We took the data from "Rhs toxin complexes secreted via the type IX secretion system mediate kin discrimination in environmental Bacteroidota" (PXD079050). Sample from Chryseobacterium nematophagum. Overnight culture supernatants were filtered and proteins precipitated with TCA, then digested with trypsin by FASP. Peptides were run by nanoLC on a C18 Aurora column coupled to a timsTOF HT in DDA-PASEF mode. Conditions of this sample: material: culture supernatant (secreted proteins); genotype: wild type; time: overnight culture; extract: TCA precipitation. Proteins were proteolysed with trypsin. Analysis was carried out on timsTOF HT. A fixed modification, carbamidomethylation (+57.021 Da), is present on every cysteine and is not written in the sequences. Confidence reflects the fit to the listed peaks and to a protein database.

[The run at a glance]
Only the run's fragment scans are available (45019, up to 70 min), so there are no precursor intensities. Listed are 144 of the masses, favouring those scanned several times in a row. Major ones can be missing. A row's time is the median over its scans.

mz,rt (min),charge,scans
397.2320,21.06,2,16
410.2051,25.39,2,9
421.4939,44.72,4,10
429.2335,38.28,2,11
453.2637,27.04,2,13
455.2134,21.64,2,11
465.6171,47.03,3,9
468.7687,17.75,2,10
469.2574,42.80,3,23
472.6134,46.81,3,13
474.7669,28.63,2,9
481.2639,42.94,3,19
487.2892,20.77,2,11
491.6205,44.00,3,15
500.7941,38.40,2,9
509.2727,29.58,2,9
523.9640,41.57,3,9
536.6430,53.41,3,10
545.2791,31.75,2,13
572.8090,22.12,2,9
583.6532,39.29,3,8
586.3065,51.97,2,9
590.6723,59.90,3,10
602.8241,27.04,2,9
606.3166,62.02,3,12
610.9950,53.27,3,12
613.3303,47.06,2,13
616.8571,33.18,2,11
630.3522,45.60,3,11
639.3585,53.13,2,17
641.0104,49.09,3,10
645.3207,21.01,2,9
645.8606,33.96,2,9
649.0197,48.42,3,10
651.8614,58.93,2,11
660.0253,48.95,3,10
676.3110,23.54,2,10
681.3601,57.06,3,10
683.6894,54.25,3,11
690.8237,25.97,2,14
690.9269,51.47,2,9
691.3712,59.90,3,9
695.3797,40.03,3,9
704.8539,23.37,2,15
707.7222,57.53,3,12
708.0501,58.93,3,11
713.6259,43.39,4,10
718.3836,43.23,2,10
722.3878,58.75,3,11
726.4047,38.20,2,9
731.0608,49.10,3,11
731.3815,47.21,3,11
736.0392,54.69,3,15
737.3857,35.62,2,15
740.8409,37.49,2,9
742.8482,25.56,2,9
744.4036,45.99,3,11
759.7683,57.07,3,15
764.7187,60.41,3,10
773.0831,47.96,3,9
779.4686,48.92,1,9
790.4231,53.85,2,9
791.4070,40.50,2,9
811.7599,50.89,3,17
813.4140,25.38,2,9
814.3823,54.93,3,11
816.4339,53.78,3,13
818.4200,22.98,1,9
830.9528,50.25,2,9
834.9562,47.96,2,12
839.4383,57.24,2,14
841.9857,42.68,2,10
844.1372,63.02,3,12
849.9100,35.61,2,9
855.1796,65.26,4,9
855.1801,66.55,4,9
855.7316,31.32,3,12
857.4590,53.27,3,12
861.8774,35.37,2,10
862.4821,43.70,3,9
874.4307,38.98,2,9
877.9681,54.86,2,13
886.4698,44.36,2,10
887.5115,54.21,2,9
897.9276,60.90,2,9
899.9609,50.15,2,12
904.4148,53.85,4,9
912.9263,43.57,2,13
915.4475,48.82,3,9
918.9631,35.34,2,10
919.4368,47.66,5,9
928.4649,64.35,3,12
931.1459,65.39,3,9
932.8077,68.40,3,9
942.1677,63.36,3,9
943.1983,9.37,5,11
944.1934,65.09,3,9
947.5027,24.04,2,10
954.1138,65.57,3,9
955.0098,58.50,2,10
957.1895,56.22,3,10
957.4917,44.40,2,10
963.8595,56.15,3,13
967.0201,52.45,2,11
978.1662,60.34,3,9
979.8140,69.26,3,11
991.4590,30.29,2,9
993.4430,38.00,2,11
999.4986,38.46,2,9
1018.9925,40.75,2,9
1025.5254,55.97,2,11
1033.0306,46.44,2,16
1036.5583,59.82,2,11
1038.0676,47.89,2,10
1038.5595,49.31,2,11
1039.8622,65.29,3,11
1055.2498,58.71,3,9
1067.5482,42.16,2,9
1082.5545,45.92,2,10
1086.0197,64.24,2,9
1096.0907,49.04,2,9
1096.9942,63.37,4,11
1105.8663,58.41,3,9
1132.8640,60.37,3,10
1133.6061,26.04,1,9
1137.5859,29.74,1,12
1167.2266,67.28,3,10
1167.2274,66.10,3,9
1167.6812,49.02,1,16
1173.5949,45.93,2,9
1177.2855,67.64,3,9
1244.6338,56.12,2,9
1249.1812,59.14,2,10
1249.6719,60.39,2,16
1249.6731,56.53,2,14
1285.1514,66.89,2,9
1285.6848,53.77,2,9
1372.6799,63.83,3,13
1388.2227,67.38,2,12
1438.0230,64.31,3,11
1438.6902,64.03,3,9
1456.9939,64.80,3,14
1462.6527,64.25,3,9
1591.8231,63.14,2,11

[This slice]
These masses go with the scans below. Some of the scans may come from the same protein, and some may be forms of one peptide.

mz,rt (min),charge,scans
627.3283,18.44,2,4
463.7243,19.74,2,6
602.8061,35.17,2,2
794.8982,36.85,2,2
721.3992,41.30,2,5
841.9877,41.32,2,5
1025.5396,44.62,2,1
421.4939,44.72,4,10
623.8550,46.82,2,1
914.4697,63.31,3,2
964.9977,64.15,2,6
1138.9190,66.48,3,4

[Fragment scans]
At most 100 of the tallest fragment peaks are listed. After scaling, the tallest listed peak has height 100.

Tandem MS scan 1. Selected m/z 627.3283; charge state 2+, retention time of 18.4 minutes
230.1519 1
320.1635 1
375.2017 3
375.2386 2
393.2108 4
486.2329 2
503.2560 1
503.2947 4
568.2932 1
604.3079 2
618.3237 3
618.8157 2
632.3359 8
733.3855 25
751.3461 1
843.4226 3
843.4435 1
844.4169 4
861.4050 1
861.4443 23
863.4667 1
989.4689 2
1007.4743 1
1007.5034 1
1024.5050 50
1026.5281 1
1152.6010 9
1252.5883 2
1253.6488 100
Peak assignments:
- y3, 375.2386
- y4, 503.2947
- y5, 632.3359
- y6, 733.3855
- y7, 861.4443
- y8, 1024.5050
- y9, 1152.6010
- b2, 230.1519
- b3, 393.2108
- y7-H2O, 843.4226
- y7-NH3, 844.4169
- y8-NH3, 1007.4743
- y9-NH3²⁺, 568.2932
- b3-H2O, 375.2017
- b4-H2O, 503.2560
- b5-H2O, 604.3079
- b7-H2O, 861.4050
- precursor-H2O²⁺, 618.3237
- precursor-NH3²⁺, 618.8157
- precursor, 1253.6488
Candidates:
1) TKYQTEQSLR (high)

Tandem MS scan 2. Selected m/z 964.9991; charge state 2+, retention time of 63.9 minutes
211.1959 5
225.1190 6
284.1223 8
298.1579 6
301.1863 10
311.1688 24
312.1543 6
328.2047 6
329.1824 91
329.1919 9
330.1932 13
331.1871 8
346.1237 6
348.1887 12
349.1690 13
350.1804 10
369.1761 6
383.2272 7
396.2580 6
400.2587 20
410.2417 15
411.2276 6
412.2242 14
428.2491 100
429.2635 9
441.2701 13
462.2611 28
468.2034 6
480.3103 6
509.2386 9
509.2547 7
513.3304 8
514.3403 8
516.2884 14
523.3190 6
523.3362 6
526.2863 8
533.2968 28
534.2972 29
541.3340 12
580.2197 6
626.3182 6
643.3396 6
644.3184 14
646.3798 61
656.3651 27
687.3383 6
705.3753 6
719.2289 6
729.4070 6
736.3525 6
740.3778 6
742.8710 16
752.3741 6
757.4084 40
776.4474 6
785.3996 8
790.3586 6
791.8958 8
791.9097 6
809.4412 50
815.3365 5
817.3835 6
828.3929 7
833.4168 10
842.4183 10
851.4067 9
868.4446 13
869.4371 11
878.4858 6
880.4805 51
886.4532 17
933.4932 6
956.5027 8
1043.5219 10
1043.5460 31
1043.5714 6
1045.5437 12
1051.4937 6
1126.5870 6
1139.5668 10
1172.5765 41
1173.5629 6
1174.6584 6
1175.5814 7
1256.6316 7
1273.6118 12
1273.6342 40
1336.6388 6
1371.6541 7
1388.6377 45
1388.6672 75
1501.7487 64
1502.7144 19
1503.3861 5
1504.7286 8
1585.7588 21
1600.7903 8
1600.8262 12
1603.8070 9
Peak assignments:
- y3, 349.1690
- y4, 462.2611
- y5, 533.2968
- y6, 646.3798
- y7, 809.4412
- y8, 880.4805
- y9, 1043.5460
- y10, 1172.5765
- y11, 1273.6342
- y12, 1388.6672
- y13, 1501.7487
- y14, 1600.8262
- b3, 329.1824
- b4, 428.2491
- b5, 541.3340
- b6, 656.3651
- b7, 757.4084
- b8, 886.4532
- y12-NH3, 1371.6541
- y13-NH3²⁺, 742.8710
- y14-H2O²⁺, 791.9097
- b3-H2O, 311.1688
- b3-NH3, 312.1543
- b4-H2O, 410.2417
- b4-NH3, 411.2276
- b5-H2O, 523.3190
- b7-NH3, 740.3778
- b8-H2O, 868.4446
- b8-NH3, 869.4371
- a3, 301.1863
- a4, 400.2587
- internal DTE, 346.1237
- internal LVLD, 441.2701
Candidates:
1) NTLVLDTEYAYIALSDK (high)
Protein: Uncharacterized protein (D1632_05035, A0A3M7LFH3)

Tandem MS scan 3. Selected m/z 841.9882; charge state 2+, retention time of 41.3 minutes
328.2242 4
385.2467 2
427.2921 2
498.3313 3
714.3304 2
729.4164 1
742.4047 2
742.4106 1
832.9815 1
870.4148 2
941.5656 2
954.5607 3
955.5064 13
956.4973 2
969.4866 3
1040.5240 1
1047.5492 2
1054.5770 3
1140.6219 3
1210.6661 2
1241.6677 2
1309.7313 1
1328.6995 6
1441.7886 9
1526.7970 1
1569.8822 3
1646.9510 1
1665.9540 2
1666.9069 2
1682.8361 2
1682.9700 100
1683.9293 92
Peak assignments:
- y6, 742.4047
- y8, 954.5607
- y10, 1140.6219
- y11, 1241.6677
- y12, 1328.6995
- y13, 1441.7886
- y14, 1569.8822
- b7, 729.4164
- b9, 941.5656
- precursor-H2O²⁺, 832.9815
- precursor, 1682.9700
Candidates:
1) IKLSTGELVSHFVPR (fairly high)
Protein: Uncharacterized protein (D1632_05035, A0A3M7LFH3)

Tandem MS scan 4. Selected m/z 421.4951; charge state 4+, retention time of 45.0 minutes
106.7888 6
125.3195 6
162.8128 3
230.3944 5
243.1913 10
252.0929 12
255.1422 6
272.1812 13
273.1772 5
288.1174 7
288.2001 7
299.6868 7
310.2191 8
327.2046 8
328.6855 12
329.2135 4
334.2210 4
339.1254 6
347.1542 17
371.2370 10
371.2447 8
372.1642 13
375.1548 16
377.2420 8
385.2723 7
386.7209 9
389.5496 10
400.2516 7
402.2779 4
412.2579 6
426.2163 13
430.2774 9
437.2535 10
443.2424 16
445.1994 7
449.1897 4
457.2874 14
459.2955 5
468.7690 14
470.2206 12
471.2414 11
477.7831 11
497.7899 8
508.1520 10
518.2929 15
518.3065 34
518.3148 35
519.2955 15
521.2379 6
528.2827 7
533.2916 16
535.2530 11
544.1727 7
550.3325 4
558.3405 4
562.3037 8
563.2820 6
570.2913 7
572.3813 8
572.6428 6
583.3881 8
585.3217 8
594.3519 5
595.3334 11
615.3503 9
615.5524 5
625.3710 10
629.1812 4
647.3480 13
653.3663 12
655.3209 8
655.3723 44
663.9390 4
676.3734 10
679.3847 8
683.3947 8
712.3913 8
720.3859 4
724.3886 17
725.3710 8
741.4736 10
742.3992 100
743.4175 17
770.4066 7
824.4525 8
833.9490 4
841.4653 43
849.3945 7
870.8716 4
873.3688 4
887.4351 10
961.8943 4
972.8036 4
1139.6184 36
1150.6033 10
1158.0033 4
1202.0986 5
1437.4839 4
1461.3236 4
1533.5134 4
Peak assignments:
- y3, 371.2370
- y4, 518.3065
- y5, 655.3723
- y6, 742.3992
- y7, 841.4653
- y8²⁺, 477.7831
- b5²⁺, 272.1812
- y2-NH3, 255.1422
- y6-H2O, 724.3886
- y6-NH3, 725.3710
- y7-NH3, 824.4525
- y8-H2O²⁺, 468.7690
- y9-H2O²⁺, 533.2916
- y10-NH3²⁺, 562.3037
- b7-NH3, 712.3913
- internal TGE, 288.1174
- internal SHF, 372.1642
- internal LVSH, 437.2535
Candidates:
1) IKLSTGELVSHFVPR (high)
Protein: Uncharacterized protein (D1632_05035, A0A3M7LFH3)

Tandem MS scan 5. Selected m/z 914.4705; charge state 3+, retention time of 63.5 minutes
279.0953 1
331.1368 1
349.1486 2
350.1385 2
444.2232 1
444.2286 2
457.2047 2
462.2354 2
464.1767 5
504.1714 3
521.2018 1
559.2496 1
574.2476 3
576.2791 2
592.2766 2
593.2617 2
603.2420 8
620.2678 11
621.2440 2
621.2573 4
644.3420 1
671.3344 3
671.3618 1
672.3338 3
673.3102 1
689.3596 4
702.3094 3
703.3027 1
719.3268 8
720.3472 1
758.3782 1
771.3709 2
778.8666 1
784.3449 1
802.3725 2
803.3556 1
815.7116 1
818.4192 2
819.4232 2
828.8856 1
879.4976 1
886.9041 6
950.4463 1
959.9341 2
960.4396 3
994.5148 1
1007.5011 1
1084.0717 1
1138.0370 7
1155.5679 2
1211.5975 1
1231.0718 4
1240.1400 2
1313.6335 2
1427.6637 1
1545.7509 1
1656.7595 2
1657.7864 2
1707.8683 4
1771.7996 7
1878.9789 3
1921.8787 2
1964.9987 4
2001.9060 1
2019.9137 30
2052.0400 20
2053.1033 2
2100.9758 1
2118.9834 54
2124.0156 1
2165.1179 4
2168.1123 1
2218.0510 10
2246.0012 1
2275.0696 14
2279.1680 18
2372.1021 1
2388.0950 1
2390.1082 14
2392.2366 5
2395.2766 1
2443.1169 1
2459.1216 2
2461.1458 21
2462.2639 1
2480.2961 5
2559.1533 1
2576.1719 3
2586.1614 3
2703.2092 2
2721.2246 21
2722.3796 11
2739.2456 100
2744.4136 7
Peak assignments: none made
Candidates: unassigned
Several fragments fit a peptide of similar m/z: YDANGVVTFDTQDTGFVHSSYGMVK [z=3] - b2 279.0953, b4 464.1767, b5 521.2018, b6 620.2678, y7 771.3709, y9 1007.5011, y13 1427.6637, y15 1656.7595, y16 1771.7996, y18 2019.9137, y19 2118.9834, y20 2218.0510, y21 2275.0696

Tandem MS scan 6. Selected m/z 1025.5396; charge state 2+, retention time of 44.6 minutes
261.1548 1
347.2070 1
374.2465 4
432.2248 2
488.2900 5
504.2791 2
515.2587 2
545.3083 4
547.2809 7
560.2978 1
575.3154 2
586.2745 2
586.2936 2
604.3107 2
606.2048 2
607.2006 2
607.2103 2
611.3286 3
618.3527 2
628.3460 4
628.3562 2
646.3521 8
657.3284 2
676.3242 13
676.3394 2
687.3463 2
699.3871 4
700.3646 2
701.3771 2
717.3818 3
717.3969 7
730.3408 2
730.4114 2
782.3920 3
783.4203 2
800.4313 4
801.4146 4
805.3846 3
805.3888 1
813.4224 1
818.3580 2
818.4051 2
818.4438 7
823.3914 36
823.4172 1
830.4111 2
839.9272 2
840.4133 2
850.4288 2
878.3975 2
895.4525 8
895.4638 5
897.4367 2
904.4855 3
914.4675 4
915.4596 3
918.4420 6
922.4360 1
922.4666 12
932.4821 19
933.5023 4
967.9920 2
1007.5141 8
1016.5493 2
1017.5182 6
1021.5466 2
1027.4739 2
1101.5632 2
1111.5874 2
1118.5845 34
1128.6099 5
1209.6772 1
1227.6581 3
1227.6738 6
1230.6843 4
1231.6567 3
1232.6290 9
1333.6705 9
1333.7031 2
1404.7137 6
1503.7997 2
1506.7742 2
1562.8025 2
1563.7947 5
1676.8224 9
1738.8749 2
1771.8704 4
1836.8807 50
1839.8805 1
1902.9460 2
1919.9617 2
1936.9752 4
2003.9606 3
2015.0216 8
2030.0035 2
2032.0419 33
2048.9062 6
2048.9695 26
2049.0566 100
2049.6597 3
Peak assignments:
- y5, 547.2809
- y6, 676.3242
- y7, 823.3914
- y8, 922.4666
- y9, 1021.5466
- y10, 1118.5845
- y11, 1232.6290
- y12, 1333.6705
- y13, 1404.7137
- y15, 1562.8025
- y16, 1676.8224
- y17²⁺, 895.4525
- y18, 1936.9752
- b2, 261.1548
- b3, 374.2465
- b4, 488.2900
- b5, 545.3083
- b6, 646.3521
- b7, 717.3969
- b8, 818.4438
- b9, 932.4821
- b11, 1128.6099
- b12, 1227.6738
- b14, 1503.7997
- y7-H2O, 805.3846
- y10-NH3, 1101.5632
- y16-NH3²⁺, 830.4111
- y18-NH3, 1919.9617
- b6-H2O, 628.3460
- b7-H2O, 699.3871
- b7-NH3, 700.3646
- b8-H2O, 800.4313
- b8-NH3, 801.4146
- b9-H2O, 914.4675
- b9-NH3, 915.4596
- b11-NH3, 1111.5874
- b12-H2O, 1209.6772
- b17-H2O, 1771.8704
- a9, 904.4855
- internal FING, 432.2248
Candidates:
1) IFINGTATNPVVFEGTQNK (high)
Protein: T9SS C-terminal target domain-containing protein (D1632_07340, A0A3M7LA58)

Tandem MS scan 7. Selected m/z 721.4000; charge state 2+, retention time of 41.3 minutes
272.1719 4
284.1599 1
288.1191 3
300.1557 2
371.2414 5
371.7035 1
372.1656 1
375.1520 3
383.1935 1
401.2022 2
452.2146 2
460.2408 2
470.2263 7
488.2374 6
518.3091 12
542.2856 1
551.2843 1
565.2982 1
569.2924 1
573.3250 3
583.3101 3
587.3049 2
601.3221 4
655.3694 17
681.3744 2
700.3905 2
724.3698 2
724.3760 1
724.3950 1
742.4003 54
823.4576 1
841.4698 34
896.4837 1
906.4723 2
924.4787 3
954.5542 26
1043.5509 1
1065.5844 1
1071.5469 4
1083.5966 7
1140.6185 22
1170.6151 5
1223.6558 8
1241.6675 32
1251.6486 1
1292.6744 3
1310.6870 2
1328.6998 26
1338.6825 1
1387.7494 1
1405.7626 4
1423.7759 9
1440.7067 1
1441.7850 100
Compared with scan 4, the neutral mass is about 241.17 Da lighter. Shared peaks include that scan's y3, y4, y5, y6 and y7.
Peak assignments:
- y2, 272.1719
- y3, 371.2414
- y4, 518.3091
- y5, 655.3694
- y6, 742.4003
- y6²⁺, 371.7035
- y7, 841.4698
- y8, 954.5542
- y9, 1083.5966
- y10, 1140.6185
- y11, 1241.6675
- y12, 1328.6998
- b5, 488.2374
- b6, 601.3221
- b7, 700.3905
- b9, 924.4787
- b10, 1071.5469
- b11, 1170.6151
- y6-H2O, 724.3950
- y7-H2O, 823.4576
- y9-H2O, 1065.5844
- y11-H2O, 1223.6558
- y12-H2O, 1310.6870
- b3-H2O, 284.1599
- b5-H2O, 470.2263
- b6-H2O, 583.3101
- b9-H2O, 906.4723
- a5, 460.2408
- a6, 573.3250
- a9, 896.4837
- a10, 1043.5509
- precursor, 1441.7850
- internal TGE, 288.1191
- internal GEL, 300.1557
- internal SHF, 372.1656
- internal STGE, 375.1520
- internal TGEL, 401.2022
Candidates:
1) LSTGELVSHFVPR (high)
Protein: Uncharacterized protein (D1632_05035, A0A3M7LFH3)

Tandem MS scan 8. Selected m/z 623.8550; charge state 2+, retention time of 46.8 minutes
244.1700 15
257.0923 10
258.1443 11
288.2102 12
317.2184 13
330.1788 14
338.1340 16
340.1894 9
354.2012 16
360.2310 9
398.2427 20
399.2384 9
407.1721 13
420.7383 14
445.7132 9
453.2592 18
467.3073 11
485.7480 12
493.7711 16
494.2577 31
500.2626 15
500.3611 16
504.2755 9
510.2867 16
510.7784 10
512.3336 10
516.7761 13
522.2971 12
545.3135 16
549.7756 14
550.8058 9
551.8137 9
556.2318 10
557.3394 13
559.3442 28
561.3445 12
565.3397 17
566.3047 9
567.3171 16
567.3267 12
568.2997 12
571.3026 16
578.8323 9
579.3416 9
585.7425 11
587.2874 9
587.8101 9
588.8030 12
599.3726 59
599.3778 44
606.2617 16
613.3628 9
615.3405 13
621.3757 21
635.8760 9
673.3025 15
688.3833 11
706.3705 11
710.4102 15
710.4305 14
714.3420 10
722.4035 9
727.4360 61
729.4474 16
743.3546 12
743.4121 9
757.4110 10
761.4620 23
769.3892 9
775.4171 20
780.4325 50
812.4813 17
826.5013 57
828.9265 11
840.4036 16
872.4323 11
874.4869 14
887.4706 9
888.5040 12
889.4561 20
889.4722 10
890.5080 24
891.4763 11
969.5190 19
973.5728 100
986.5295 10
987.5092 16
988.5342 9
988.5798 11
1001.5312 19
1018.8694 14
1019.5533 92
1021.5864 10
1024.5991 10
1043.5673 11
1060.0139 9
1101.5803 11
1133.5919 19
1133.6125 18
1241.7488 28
Peak assignments:
- y5, 599.3778
- y6, 727.4360
- y7, 826.5013
- y8, 973.5728
- y9, 1133.6125
- b8, 987.5092
- y6-NH3, 710.4102
- precursor-NH3²⁺, 615.3405
Candidates:
1) LCFVQPELLK (fairly high)
Protein: TonB-dependent receptor plug domain-containing protein (D1632_12380, A0A3M7LA45)

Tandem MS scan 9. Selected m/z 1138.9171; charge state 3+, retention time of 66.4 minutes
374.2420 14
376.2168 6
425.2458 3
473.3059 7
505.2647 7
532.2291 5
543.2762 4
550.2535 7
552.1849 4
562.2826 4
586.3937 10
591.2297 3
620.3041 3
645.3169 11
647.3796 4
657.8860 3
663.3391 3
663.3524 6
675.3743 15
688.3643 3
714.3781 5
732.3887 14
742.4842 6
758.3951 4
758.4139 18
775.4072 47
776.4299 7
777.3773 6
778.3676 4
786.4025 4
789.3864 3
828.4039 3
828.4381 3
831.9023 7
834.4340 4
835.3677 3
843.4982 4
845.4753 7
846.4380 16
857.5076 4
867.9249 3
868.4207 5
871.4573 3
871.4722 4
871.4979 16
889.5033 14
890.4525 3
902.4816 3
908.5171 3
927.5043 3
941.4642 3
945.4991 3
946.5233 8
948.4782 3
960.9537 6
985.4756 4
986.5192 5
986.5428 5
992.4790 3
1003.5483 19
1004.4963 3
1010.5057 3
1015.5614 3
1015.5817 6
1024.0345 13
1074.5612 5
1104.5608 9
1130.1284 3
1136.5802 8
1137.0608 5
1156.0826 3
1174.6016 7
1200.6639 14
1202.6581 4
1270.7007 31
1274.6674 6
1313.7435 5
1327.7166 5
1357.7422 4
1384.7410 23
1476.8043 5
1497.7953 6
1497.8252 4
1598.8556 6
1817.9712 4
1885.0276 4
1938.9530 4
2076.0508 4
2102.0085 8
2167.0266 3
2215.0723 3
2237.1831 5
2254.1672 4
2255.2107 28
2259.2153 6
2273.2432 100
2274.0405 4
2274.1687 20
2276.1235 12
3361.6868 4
Peak assignments:
- y3, 374.2420
- y4, 473.3059
- y5, 586.3937
- y7, 742.4842
- y8, 857.5076
- y10, 1015.5817
- y12, 1200.6639
- y13, 1313.7435
- y14, 1476.8043
- y21²⁺, 1156.0826
- b6, 620.3041
- b8, 834.4340
- b9, 948.4782
- b11, 1104.5608
- b13, 1274.6674
- b18, 1938.9530
- b19, 2102.0085
- b20, 2215.0723
Candidates:
1) VFSQTGLTNGVAVNNCYLYLANGTDGVIVLNK (fairly high)
Protein: Uncharacterized protein (D1632_05035, A0A3M7LFH3)

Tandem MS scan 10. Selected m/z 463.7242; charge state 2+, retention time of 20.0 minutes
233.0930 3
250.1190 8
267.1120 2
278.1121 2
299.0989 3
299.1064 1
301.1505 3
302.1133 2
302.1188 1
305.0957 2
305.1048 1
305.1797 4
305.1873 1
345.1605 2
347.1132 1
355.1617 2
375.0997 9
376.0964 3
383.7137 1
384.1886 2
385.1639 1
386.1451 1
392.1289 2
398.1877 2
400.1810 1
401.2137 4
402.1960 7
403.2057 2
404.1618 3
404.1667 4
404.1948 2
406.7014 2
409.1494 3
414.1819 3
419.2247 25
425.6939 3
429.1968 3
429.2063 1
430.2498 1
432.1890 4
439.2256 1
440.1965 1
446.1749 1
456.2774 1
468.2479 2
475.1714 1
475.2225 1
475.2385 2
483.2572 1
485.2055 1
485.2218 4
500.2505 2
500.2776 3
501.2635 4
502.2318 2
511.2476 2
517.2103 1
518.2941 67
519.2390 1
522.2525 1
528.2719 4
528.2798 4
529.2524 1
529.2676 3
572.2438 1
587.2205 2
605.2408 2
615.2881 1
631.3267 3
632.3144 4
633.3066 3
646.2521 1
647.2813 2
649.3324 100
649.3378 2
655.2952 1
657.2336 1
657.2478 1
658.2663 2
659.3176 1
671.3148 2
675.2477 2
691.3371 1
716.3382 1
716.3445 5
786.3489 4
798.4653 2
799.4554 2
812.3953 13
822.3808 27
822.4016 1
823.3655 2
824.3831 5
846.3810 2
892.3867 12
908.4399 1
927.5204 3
Peak assignments:
- y3, 305.1797
- y4, 419.2247
- y5, 518.2941
- y6, 649.3324
- y7, 812.3953
- y7²⁺, 406.7014
- b2, 278.1121
- b3, 409.1494
- y4-H2O, 401.2137
- y4-NH3, 402.1960
- y5-H2O, 500.2776
- y5-NH3, 501.2635
- y6-H2O, 631.3267
- y6-NH3, 632.3144
- y7-NH3²⁺, 398.1877
- b3-NH3, 392.1289
- b5-NH3, 605.2408
- a2, 250.1190
- internal VNS, 301.1505
- internal MVN, 345.1605
- internal MVNS, 432.1890
Candidates:
1) NYMVNSAK (high)
Protein: Uncharacterized protein (D1632_05035, A0A3M7LFH3)

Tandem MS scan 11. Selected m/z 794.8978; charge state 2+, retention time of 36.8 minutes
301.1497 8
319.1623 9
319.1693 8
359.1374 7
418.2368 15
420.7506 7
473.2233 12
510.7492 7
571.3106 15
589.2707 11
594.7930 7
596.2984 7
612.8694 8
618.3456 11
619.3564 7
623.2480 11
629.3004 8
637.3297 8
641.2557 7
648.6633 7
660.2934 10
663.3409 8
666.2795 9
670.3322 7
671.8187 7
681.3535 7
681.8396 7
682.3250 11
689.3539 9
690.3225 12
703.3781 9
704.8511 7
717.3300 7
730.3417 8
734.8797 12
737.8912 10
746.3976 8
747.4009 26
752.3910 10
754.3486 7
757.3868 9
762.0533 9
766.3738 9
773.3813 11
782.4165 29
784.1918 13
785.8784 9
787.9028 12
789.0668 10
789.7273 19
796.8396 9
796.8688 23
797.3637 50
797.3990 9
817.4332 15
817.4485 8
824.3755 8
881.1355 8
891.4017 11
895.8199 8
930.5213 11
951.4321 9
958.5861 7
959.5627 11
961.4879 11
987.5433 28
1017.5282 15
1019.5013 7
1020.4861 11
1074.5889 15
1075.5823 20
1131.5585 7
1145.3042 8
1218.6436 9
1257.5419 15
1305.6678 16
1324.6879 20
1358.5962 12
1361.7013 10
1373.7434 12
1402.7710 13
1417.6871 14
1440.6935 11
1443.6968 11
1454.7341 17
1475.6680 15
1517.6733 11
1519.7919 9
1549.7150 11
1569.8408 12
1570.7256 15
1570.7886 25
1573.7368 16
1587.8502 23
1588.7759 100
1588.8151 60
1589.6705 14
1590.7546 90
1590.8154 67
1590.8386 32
Peak assignments:
- y3, 319.1623
- y4, 418.2368
- y6, 618.3456
- y7, 746.3976
- y8, 817.4485
- y9, 930.5213
- y10, 987.5433
- y11, 1074.5889
- y13, 1324.6879
- y3-H2O, 301.1497
- b6-H2O, 641.2557
- b7-H2O, 754.3486
- precursor-H2O²⁺, 785.8784
Candidates:
1) TYSYSGLAQTVVDGK (fairly high)
Protein: Uncharacterized protein (D1632_05035, A0A3M7LFH3)

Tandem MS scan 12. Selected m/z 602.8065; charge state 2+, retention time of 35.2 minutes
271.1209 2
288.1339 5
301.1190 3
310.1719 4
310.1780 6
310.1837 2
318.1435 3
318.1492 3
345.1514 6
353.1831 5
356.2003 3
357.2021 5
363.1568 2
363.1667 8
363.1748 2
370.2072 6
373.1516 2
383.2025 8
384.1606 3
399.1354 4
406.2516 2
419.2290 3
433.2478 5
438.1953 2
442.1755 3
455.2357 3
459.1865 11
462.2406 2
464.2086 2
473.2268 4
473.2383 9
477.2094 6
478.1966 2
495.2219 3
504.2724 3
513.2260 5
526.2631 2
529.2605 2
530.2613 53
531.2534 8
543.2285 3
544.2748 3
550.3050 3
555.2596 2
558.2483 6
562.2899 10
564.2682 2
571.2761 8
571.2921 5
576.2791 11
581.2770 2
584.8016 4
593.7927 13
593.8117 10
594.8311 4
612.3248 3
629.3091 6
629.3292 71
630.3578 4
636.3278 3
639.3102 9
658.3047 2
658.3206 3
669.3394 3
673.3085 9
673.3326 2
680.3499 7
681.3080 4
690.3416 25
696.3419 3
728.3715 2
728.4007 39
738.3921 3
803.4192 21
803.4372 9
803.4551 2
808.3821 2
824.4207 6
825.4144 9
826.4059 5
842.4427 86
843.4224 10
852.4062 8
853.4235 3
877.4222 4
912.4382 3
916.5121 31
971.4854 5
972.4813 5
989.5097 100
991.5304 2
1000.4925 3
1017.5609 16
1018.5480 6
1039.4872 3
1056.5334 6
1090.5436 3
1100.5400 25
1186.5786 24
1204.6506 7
Peak assignments:
- y2, 310.1780
- y3, 473.2383
- y4, 530.2613
- y5, 629.3292
- y6, 728.4007
- y7, 842.4427
- y8, 989.5097
- b3, 363.1667
- b4, 477.2094
- b5, 576.2791
- y7-NH3, 825.4144
- y8-NH3, 972.4813
- b3-H2O, 345.1514
- b6-NH3, 658.3206
- b8-H2O, 877.4222
- precursor-H2O²⁺, 593.7927
- internal NVVG, 370.2072
- internal VVGY, 419.2290
Candidates:
1) NTFNVVGYYK (high)
Protein: Uncharacterized protein (D1632_05035, A0A3M7LFH3)

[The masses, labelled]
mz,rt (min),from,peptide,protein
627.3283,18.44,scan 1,TKYQTEQSLR,-
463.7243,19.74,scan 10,NYMVNSAK,Uncharacterized protein (A0A3M7LFH3)
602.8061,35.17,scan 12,NTFNVVGYYK,Uncharacterized protein (A0A3M7LFH3)
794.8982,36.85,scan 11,TYSYSGLAQTVVDGK,Uncharacterized protein (A0A3M7LFH3)
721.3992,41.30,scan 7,LSTGELVSHFVPR,Uncharacterized protein (A0A3M7LFH3)
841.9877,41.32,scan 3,IKLSTGELVSHFVPR,Uncharacterized protein (A0A3M7LFH3)
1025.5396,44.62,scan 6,IFINGTATNPVVFEGTQNK,T9SS C-terminal target domain-containing protein (A0A3M7LA58)
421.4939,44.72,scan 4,IKLSTGELVSHFVPR,Uncharacterized protein (A0A3M7LFH3)
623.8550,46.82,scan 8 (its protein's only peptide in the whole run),LCFVQPELLK,TonB-dependent receptor plug domain-containing protein (A0A3M7LA45) (rests on one peptide)
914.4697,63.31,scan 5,unlabelled,-
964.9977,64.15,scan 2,NTLVLDTEYAYIALSDK,Uncharacterized protein (A0A3M7LFH3)
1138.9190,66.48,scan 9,VFSQTGLTNGVAVNNCYLYLANGTDGVIVLNK,Uncharacterized protein (A0A3M7LFH3)

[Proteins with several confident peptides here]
- Scans 2, 3, 4, 7, 9, 10, 11 and 12: 7 peptides of Uncharacterized protein (D1632_05035, A0A3M7LFH3). These scans cover residues 603-634 and 639-703 of its 733 residues.